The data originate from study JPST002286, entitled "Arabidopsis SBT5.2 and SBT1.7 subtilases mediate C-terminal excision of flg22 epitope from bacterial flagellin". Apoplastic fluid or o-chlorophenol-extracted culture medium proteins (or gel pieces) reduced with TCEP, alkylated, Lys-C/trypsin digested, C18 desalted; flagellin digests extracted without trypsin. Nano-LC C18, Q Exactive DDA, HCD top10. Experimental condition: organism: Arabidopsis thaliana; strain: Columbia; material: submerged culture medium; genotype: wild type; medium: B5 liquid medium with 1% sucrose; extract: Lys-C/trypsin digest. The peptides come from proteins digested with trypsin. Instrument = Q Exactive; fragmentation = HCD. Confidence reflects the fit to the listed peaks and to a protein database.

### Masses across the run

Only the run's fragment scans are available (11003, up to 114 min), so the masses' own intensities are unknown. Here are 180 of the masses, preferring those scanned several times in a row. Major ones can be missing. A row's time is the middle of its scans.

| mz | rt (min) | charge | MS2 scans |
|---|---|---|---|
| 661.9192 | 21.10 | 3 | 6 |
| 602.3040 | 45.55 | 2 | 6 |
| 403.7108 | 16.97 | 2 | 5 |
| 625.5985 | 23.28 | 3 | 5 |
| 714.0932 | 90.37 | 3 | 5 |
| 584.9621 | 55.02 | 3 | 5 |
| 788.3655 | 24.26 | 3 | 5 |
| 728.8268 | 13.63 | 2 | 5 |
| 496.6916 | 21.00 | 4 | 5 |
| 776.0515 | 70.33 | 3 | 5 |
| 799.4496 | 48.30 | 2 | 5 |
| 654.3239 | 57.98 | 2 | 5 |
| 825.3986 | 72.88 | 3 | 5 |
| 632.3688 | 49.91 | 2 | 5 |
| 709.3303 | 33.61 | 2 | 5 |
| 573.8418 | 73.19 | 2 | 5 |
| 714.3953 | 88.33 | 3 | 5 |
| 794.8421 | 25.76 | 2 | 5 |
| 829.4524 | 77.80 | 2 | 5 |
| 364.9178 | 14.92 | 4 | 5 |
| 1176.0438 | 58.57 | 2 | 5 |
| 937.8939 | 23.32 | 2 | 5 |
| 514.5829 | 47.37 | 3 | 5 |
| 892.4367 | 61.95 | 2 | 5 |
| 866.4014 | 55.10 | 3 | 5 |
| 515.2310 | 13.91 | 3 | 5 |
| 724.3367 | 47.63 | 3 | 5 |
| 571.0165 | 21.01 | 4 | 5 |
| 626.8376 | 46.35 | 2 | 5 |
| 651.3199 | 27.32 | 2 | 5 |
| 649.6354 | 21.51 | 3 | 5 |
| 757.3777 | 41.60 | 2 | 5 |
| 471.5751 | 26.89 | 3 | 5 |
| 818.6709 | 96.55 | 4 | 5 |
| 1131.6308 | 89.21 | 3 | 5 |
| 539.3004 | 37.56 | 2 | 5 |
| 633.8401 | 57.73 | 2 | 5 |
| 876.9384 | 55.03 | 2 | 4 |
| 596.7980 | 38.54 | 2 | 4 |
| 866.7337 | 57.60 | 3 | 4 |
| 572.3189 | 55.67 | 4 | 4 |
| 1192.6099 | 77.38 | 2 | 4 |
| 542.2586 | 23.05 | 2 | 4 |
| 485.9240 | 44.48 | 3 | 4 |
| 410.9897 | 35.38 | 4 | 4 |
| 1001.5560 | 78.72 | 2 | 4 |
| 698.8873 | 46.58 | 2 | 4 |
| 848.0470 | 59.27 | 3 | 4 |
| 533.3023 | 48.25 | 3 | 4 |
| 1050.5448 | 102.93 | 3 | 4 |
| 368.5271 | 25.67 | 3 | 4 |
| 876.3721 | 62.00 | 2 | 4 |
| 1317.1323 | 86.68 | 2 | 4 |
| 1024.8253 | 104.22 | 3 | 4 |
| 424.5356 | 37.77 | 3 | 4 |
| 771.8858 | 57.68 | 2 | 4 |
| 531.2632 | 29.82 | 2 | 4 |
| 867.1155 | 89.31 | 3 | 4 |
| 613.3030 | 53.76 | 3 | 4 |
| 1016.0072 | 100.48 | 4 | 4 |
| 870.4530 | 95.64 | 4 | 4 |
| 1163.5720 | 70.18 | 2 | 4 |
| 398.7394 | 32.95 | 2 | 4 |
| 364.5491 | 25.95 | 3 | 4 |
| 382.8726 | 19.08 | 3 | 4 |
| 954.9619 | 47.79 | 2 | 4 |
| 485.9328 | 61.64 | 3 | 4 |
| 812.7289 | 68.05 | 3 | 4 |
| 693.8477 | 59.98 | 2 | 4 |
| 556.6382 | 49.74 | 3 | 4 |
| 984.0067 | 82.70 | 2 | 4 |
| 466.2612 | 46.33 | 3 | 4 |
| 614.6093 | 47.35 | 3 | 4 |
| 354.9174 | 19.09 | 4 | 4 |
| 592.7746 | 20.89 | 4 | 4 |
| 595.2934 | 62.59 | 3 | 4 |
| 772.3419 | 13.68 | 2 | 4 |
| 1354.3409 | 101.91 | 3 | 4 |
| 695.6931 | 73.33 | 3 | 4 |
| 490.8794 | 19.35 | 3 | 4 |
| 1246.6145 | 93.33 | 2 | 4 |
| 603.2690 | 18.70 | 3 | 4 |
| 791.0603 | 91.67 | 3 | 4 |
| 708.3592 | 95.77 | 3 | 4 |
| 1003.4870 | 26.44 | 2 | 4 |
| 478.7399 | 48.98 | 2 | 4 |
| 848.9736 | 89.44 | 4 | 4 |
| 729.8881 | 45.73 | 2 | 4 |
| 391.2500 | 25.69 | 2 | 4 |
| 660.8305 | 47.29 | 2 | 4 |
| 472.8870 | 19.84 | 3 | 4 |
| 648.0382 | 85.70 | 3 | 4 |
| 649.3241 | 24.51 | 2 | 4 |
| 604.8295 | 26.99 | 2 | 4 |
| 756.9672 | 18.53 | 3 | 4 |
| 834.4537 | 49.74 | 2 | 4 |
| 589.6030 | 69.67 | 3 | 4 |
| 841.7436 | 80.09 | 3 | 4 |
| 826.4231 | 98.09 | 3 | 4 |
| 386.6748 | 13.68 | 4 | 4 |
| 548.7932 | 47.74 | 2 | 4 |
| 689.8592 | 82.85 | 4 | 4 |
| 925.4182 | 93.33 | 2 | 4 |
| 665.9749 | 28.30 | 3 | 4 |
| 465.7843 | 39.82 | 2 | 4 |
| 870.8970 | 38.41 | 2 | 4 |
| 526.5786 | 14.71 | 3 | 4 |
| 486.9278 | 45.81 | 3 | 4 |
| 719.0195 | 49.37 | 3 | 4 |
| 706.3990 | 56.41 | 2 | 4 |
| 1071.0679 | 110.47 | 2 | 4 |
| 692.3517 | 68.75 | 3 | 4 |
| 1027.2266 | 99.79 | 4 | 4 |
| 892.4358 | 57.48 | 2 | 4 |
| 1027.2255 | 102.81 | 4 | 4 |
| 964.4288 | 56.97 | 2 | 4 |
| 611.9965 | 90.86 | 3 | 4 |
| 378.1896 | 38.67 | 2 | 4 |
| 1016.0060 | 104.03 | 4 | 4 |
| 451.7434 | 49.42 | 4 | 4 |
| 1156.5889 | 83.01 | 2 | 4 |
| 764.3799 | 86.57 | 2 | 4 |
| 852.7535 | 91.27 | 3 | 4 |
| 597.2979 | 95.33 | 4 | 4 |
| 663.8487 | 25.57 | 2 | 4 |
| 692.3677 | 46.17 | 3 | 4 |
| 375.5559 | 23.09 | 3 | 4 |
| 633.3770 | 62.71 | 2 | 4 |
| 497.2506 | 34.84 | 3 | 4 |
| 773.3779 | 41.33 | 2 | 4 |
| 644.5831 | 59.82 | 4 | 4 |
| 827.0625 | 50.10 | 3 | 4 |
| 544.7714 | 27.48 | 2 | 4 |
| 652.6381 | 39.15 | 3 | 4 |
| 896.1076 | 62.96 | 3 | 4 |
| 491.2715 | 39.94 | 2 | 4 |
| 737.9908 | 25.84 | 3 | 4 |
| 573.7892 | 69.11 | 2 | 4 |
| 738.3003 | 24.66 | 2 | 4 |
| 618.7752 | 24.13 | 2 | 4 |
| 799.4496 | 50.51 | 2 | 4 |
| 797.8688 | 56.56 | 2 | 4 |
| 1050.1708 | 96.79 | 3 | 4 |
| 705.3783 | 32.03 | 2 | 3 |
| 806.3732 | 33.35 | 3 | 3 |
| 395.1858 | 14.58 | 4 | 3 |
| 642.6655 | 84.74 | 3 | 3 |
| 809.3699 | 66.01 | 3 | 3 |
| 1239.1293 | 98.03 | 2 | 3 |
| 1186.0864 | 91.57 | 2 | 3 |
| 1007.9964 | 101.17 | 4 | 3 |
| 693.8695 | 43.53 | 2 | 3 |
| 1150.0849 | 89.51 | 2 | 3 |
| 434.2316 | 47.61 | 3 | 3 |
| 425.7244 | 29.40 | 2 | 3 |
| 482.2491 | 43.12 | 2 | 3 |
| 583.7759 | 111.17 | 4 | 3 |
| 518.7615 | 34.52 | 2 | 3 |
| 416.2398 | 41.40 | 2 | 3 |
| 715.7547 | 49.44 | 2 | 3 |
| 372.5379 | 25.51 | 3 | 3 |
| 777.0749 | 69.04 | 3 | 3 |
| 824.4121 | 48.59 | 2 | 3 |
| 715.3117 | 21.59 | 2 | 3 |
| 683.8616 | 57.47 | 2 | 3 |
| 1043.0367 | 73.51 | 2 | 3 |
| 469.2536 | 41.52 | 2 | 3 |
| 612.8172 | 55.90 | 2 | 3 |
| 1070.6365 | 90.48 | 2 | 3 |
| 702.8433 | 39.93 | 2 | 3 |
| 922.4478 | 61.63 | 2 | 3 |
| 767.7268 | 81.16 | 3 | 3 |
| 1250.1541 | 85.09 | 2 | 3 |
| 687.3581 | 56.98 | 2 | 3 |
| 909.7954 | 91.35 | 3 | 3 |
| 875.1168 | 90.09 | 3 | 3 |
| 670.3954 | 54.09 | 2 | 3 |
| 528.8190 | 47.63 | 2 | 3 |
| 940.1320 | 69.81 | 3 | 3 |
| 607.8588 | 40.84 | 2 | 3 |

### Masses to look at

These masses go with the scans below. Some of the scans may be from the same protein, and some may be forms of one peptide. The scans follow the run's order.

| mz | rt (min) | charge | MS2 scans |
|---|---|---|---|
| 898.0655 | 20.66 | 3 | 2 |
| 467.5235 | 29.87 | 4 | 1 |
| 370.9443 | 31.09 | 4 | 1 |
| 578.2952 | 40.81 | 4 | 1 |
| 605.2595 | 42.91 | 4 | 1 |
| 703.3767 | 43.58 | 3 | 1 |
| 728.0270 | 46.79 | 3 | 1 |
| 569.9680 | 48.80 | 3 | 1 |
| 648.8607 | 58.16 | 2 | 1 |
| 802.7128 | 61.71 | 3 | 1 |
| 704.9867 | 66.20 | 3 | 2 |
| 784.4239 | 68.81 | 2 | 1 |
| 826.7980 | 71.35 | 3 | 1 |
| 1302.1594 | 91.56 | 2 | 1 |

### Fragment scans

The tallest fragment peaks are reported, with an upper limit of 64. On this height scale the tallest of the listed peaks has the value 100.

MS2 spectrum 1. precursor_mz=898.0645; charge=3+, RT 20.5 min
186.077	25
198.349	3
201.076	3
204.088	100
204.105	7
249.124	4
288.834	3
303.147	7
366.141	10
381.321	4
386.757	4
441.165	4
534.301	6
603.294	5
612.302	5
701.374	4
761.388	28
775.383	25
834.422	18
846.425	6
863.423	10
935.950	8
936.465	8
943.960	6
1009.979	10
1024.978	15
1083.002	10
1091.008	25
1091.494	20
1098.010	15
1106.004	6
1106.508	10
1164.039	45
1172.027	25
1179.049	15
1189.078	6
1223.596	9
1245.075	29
Labelled peaks: nothing assigned
Peptide: unknown

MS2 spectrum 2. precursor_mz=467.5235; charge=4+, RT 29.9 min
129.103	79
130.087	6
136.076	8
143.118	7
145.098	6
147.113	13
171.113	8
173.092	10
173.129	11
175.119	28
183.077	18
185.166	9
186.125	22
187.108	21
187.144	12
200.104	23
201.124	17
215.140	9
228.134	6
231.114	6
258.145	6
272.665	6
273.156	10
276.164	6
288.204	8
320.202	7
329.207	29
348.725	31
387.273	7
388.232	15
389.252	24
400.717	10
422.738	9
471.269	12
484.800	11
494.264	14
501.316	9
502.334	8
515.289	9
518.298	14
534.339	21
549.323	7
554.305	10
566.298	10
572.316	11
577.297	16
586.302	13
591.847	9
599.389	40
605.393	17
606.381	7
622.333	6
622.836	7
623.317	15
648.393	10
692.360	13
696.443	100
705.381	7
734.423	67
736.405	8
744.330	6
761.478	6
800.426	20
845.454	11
Labelled peaks:
y1	175.119
y2	288.204
y3	389.252
y4	502.334
y5	599.389
y6	696.443
y6++	348.725
y9++	484.800
y10++	534.339
y11++	591.847
y12++	648.393
b4	471.269
b5	572.316
b7	800.426
b7++	400.717
y3-H2O++	186.125
b5-H2O	554.305
internal-SGK	273.156
Peptide: RKGETLDVSGKPPLTLR (99%)

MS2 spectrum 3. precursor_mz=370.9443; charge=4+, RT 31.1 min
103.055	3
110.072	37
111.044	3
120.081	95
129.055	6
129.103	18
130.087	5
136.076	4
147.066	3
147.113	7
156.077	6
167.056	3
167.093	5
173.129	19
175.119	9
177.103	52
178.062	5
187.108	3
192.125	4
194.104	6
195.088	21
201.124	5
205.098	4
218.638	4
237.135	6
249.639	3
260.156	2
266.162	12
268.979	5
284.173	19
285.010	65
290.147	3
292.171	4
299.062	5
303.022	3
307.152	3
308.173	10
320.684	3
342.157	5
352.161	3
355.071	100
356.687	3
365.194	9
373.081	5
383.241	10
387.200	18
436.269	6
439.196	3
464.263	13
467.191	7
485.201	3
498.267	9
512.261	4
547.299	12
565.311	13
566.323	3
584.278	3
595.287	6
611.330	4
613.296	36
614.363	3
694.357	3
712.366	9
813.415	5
Labelled peaks:
y1	147.113
y2	284.173
y3	383.241
y3++	192.125
y4	498.267
y4++	249.639
y5	613.296
y5++	307.152
y6	712.366
y6++	356.687
y7	813.415
b2	205.098
b5	512.261
y1-H2O	129.103
y1-NH3	130.087
y2-H2O	266.162
y5-H2O	595.287
y6-H2O	694.357
a2	177.103
internal-GH-CO	167.093
internal-VT-CO	173.129
internal-GH	195.088
internal-VT	201.124
internal-VH	237.135
internal-GHI	308.173
internal-FGH	342.157
internal-DVH	352.161
internal-GHIG	365.194
internal-DDVH	467.191
immonium H	110.072
immonium F	120.081
Peptide: GFGHIGVTVDDVHK (99%)

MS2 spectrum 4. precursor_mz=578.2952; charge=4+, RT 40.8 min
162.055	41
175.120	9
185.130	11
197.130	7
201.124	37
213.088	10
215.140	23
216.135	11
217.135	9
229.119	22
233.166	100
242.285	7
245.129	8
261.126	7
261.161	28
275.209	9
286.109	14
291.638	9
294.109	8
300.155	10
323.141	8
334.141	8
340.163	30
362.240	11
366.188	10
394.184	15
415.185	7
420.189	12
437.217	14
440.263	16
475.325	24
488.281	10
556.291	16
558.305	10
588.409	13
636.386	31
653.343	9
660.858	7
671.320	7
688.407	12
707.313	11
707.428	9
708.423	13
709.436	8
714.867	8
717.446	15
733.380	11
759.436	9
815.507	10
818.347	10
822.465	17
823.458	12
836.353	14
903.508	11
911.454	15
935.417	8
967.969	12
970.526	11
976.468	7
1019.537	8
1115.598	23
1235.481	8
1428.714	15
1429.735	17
Labelled peaks:
y2	275.209
y3	362.240
y4	475.325
y5	588.409
y6	717.446
y8	903.508
y10	1115.598
y10++	558.305
y13	1428.714
y13++	714.867
y17++	911.454
b2	261.161
a2	233.166
internal-VEA	300.155
internal-AANH	394.184
Peptide: FIVEAANHPTDPDADEILSKK (99%)

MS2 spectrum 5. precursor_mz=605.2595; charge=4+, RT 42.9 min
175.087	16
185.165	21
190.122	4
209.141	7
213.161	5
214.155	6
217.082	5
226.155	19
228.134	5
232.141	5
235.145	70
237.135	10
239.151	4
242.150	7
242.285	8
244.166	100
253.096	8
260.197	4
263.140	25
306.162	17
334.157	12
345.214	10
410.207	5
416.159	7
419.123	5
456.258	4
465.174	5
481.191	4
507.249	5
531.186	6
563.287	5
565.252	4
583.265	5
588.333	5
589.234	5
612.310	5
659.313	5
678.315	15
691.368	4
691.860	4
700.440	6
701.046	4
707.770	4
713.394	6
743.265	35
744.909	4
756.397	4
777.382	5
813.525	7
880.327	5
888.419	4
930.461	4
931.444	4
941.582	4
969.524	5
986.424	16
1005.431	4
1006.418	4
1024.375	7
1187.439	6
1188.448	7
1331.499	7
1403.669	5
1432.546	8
Labelled peaks:
y2	244.166
y5	659.313
y8	986.424
b2	263.140
b3	410.207
y2-H2O	226.155
a2	235.145
internal-DHY	416.159
internal-HPDD	465.174
internal-FWM[Oxidation]	481.191
internal-DDHY	531.186
internal-PDDHYD	743.265
Peptide: YVFWM[Oxidation]TGSYGSHPDDHYDPK (90%)

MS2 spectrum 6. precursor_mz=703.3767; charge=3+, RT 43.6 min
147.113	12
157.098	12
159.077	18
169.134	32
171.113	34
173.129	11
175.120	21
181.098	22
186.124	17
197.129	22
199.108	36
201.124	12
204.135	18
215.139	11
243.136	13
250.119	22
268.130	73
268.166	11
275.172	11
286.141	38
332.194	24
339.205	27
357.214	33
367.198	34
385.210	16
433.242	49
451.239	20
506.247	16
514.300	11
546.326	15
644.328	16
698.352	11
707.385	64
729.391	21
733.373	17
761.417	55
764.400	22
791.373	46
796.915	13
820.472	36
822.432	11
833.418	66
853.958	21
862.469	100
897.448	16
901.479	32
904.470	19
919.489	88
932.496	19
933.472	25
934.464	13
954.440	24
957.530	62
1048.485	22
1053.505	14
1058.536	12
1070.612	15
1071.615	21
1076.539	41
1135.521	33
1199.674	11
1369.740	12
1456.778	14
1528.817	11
Labelled peaks:
y1	147.113
y2	204.135
y3	275.172
y4	332.194
y5	433.242
y6	546.326
y9	761.417
y10	862.469
y11	919.489
b2	159.077
b6	514.300
b9	833.418
b12	1076.539
y2-H2O	186.124
y11-H2O	901.479
y11-H2O++	451.239
b12-H2O	1058.536
internal-IDG	286.141
internal-KID	357.214
Peptide: GTGGKIDGFVSGIGTGGTITGAGK (90%)

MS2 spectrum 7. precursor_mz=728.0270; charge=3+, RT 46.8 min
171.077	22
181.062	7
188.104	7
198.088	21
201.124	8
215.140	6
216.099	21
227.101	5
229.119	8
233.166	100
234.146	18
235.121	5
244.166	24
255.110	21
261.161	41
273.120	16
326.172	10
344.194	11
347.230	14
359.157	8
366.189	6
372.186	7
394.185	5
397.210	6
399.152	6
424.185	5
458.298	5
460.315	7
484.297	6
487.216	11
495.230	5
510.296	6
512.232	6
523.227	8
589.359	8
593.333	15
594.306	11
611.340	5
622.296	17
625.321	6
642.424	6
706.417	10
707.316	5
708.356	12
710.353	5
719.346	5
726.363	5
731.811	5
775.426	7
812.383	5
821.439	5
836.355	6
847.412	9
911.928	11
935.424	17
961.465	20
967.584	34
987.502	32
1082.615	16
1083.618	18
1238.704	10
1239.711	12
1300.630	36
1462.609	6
Against scan 4, the neutral mass is about 128.09 Da lighter. Recurring here: that scan's b2. Moved by the same mass: scan 4's y3 to 234.146 (y2 here), y4 to 347.230 (y3 here), y5 to 460.315 (y4 here), y6 to 589.359 (y5 here), y8 to 775.426 (y7 here).
Labelled peaks:
y2	234.146
y3	347.230
y4	460.315
y5	589.359
y7	775.426
y9	987.502
y12	1300.630
y13++	719.346
y16++	847.412
y17++	911.928
y18++	961.465
b2	261.161
a2	233.166
internal-AANH	394.185
internal-DPDA	399.152
Peptide: FIVEAANHPTDPDADEILSK (99%)

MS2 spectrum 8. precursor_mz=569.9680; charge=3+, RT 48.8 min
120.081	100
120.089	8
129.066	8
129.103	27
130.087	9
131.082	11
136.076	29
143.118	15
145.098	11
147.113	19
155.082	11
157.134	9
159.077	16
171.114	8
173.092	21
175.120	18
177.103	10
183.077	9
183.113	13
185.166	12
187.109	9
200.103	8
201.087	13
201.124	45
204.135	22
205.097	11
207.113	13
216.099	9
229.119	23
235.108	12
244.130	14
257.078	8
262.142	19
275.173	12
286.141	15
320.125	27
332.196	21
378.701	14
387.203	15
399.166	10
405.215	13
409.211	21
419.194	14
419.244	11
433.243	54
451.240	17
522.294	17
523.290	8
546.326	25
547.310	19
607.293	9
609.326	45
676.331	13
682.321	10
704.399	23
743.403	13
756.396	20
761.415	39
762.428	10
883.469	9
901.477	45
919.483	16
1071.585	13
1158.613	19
Compared with scan 6, the neutral mass is about 400.23 Da lighter. The peaks in common include that scan's y1, y2, y3, y4, y5, y6, y9 and y11.
Labelled peaks:
y1	147.113
y2	204.135
y3	275.173
y4	332.196
y5	433.243
y6	546.326
y8	704.399
y9	761.415
y11	919.483
b2	229.119
b3	286.141
b7	676.331
y1-H2O	129.103
y1-NH3	130.087
y2-NH3	187.109
y9-H2O	743.403
y11-H2O	901.477
y11-H2O++	451.240
y13-H2O	1071.585
y14-H2O	1158.613
a2	201.124
internal-GA	129.066
internal-GT-CO	131.082
internal-GI-CO	143.118
internal-GT	159.077
internal-GI	171.114
internal-GF-CO	177.103
internal-GF	205.097
internal-GTG	216.099
internal-VSG	244.130
internal-DGF	320.125
internal-DGFV	419.194
immonium F	120.081
Peptide: IDGFVSGIGTGGTITGAGK (99%)

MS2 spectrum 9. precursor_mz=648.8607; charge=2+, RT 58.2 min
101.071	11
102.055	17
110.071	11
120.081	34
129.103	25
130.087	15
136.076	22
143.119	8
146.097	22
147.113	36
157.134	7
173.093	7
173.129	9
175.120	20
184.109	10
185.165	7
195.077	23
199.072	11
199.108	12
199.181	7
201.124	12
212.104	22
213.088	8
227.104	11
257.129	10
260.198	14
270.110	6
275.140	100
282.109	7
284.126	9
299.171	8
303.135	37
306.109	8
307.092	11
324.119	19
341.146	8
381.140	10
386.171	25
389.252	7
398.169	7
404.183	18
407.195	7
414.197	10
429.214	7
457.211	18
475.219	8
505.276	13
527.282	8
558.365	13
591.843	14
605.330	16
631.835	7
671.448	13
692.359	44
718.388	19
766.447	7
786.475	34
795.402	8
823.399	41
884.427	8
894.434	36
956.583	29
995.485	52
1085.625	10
Labelled peaks:
y1	147.113
y2	260.198
y5	558.365
y6	671.448
y7	786.475
y9	956.583
y10	1085.625
y11++	591.843
b2	212.104
b3	341.146
b4	398.169
y1-H2O	129.103
y1-NH3	130.087
b2-NH3	195.077
b3-NH3	324.119
b4-NH3	381.140
a2	184.109
internal-PEG	284.126
internal-INA	299.171
internal-DINA	414.197
immonium E	102.055
Peptide: NPEGIDINALIK (99%)

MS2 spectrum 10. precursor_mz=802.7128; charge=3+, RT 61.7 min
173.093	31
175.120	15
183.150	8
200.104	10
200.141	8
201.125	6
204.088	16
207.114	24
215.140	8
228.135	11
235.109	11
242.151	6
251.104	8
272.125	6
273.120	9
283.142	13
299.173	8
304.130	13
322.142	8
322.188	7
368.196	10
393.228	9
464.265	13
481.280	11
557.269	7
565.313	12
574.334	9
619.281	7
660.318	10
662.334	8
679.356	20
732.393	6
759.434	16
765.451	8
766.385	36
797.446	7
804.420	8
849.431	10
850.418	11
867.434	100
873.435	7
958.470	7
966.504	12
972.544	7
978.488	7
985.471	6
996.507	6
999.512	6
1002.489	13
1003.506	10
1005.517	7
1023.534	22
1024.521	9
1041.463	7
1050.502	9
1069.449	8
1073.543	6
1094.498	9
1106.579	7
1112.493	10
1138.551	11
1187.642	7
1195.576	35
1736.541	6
Labelled peaks:
y1	175.120
y2	322.188
y3	393.228
y4	464.265
y5	565.313
y6	679.356
y7	766.385
y8	867.434
y9	966.504
y10	1023.534
y11	1138.551
y12	1195.576
b2	235.109
b3	322.142
b10	1041.463
b11	1112.493
y6-NH3	662.334
y8-H2O	849.431
y8-NH3	850.418
y10-H2O	1005.517
b3-H2O	304.130
b11-H2O	1094.498
a2	207.114
internal-TA	173.093
internal-SL	201.125
internal-GAV	228.135
internal-YS	251.104
internal-VGD	272.125
Peptide: AYSASLDEFGAVGDGVTSNTAAFR (99%)

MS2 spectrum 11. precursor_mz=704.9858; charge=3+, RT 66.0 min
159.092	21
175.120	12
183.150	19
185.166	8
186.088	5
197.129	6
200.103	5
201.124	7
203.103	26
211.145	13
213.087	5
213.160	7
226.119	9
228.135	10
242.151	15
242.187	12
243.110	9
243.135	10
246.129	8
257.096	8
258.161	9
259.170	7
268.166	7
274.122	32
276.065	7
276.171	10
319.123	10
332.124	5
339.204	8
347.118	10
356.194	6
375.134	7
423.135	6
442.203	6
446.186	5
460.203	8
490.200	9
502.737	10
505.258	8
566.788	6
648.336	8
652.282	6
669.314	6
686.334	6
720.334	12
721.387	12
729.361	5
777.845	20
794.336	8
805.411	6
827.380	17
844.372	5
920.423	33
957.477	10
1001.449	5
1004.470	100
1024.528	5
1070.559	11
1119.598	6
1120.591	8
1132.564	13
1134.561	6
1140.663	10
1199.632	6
Labelled peaks:
y1	175.120
y4	505.258
y6	794.336
y8	1004.470
y8++	502.737
y9	1132.564
y9++	566.788
y11++	720.334
y12++	777.845
y13++	827.380
y14++	920.423
b2	274.122
b3	460.203
a2	246.129
internal-PL-CO	183.150
internal-PL	211.145
internal-DC[Carbamidomethyl]	276.065
internal-FK	276.171
internal-C[Carbamidomethyl]W-CO	319.123
internal-C[Carbamidomethyl]W	347.118
internal-VDC[Carbamidomethyl]	375.134
internal-DC[Carbamidomethyl]F	423.135
internal-C[Carbamidomethyl]WV	446.186
immonium W	159.092
Peptide: IC[Carbamidomethyl]WVDC[Carbamidomethyl]FKPLC[Carbamidomethyl]EAVC[Carbamidomethyl]R (99%)

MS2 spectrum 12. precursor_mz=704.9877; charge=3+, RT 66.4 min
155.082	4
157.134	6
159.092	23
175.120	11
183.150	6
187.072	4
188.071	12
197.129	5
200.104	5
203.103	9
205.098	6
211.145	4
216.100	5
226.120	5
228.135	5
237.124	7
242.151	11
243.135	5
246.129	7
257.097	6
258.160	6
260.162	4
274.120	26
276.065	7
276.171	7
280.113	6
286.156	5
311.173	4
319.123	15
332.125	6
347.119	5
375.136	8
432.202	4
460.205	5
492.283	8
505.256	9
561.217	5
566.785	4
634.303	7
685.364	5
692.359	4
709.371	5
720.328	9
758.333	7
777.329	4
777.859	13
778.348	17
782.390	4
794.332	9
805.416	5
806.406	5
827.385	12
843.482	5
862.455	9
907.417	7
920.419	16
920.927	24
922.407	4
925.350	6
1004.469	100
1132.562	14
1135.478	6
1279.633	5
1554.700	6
The same precursor as scan 11 and at about the same time. The peaks in common include that scan's y6, y8, y9, y9++, y11++, y12++, y13++ and y14++.
Labelled peaks:
y1	175.120
y4	505.256
y5	634.303
y6	794.332
y7	907.417
y8	1004.469
y9	1132.562
y9++	566.785
y10	1279.633
y11++	720.328
y12	1554.700
y12++	777.859
y13++	827.385
y14++	920.419
b2	274.120
b3	460.205
a2	246.129
a3	432.202
internal-PL-CO	183.150
internal-PL	211.145
internal-WV-CO	258.160
internal-DC[Carbamidomethyl]	276.065
internal-FK	276.171
internal-WV	286.156
internal-C[Carbamidomethyl]W-CO	319.123
internal-C[Carbamidomethyl]W	347.119
internal-VDC[Carbamidomethyl]	375.136
internal-C[Carbamidomethyl]WVD	561.217
immonium W	159.092
y14++ M+1	920.927
Peptide: IC[Carbamidomethyl]WVDC[Carbamidomethyl]FKPLC[Carbamidomethyl]EAVC[Carbamidomethyl]R (99%)

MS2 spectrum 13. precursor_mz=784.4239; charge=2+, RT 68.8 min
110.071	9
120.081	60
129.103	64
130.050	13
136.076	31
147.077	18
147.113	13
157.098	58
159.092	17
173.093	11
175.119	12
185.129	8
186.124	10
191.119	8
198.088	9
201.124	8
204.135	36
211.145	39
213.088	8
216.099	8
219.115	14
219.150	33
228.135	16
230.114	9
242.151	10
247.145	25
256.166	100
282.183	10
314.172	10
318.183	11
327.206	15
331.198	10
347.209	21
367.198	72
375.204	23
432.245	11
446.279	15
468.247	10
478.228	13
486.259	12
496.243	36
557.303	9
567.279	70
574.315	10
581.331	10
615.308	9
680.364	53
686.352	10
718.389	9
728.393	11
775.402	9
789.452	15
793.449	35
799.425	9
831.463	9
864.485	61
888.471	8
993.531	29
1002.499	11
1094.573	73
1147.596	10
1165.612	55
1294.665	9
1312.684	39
Labelled peaks:
y1	147.113
y2	204.135
y3	367.198
y4	496.243
y5	567.279
y6	680.364
y7	793.449
y8	864.485
y9	993.531
y10	1094.573
y11	1165.612
y12	1312.684
b2	157.098
b3	256.166
b8	775.402
y2-H2O	186.124
y4-H2O	478.228
y11-H2O	1147.596
y12-H2O	1294.665
b7-H2O	686.352
a2	129.103
internal-AT	173.093
internal-AL	185.129
internal-FA-CO	191.119
internal-FA	219.115
internal-VF-CO	219.150
internal-VF	247.145
internal-EAL	314.172
internal-VFA	318.183
immonium F	120.081
immonium Y	136.076
Peptide: GVVFATEALLAEYGK (99%)

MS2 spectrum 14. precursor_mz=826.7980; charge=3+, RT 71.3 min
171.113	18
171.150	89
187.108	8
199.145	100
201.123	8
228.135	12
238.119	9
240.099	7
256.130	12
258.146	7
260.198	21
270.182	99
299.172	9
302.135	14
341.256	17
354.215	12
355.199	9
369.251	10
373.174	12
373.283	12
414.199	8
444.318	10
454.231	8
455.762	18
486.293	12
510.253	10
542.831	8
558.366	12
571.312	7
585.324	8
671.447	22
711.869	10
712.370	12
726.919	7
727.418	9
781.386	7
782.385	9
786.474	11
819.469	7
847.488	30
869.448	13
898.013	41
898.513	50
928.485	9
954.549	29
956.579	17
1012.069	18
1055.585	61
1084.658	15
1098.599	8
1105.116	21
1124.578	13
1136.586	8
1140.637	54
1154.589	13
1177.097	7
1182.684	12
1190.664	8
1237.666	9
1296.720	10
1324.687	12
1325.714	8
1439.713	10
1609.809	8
Relative to scan 9, the neutral mass is about 1181.67 Da heavier. Shared peaks include that scan's y2, y5, y6, y7 and y9.
Labelled peaks:
y2	260.198
y3	373.283
y4	444.318
y5	558.366
y6	671.447
y7	786.474
y9	956.579
y13++	726.919
y16++	847.488
y17++	898.013
y18++	954.549
y19++	1012.069
y20++	1055.585
y21++	1105.116
y22++	1140.637
b2	199.145
b3	270.182
b4	369.251
b6	571.312
b12	1182.684
b13	1296.720
a2	171.150
a4	341.256
internal-VA	171.113
internal-VS	187.108
internal-IN	228.135
internal-AVS	258.146
internal-INA	299.172
internal-VSD	302.135
internal-AVSD	373.174
internal-DINA	414.199
y13++ M+1	727.418
y17++ M+1	898.513
Peptide: VVAVSDITGAIRNPEGIDINALIK (90%)

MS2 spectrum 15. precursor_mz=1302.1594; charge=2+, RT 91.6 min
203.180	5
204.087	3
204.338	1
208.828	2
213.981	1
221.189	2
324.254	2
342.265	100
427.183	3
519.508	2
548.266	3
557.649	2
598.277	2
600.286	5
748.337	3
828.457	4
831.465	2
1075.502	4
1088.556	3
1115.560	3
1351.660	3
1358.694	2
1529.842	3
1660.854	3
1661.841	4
Labelled peaks:
y5	548.266
y7	748.337
y10	1075.502
y12	1351.660
y15	1660.854
b4-H2O	427.183
Peptide: DVTELIGNTPLVYLNNVAEGC[Carbamidomethyl]VGR (60%)

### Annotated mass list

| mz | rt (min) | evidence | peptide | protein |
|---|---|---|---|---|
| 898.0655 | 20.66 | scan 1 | no label | - |
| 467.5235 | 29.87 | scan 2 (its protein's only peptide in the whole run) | RKGETLDVSGKPPLTLR | HTH cro/C1-type domain-containing protein (Q886Z1) (rests on one peptide) |
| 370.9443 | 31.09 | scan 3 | GFGHIGVTVDDVHK | At1g08110 |
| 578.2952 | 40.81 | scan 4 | FIVEAANHPTDPDADEILSKK | GDH2 |
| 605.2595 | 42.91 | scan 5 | YVFWM[Oxidation]TGSYGSHPDDHYDPK | Polygalacturonase (A0A5S9XVT1) |
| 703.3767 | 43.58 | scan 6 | GTGGKIDGFVSGIGTGGTITGAGK | OASA1 |
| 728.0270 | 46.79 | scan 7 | FIVEAANHPTDPDADEILSK | GDH2 |
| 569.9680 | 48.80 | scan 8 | IDGFVSGIGTGGTITGAGK | OASA1 |
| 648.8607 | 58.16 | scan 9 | NPEGIDINALIK | GDH2 |
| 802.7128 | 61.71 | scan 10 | AYSASLDEFGAVGDGVTSNTAAFR | Polygalacturonase (A0A5S9XVT1) |
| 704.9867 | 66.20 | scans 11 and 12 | IC[Carbamidomethyl]WVDC[Carbamidomethyl]FKPLC[Carbamidomethyl]EAVC[Carbamidomethyl]R | Late embryogenesis abundant (LEA) protein-like protein (O81843) |
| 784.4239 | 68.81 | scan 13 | GVVFATEALLAEYGK | GDH2 |
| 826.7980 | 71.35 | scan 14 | VVAVSDITGAIRNPEGIDINALIK | GDH2 |
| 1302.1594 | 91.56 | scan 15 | DVTELIGNTPLVYLNNVAEGC[Carbamidomethyl]VGR (uncertain) | OASA1, if the peptide is right |

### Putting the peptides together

- Scans 4, 7, 9, 13 and 14: 5 peptides of Glutamate dehydrogenase 2 (GDH2, Q38946, Arabidopsis thaliana). These scans cover residues 188-202, 232-255 and 306-326 of its 411 residues.
- Scans 5 and 10: 2 peptides of Polygalacturonase (At4g23500, A0A5S9XVT1, Arabidopsis thaliana). These scans cover residues 65-88 and 368-387 of its 495 residues.
- Scans 6 and 8: 2 peptides of Cysteine synthase 1 (OASA1, P47998, Arabidopsis thaliana). These scans cover residues 168-191 of its 322 residues. Scan 15 may belong here too.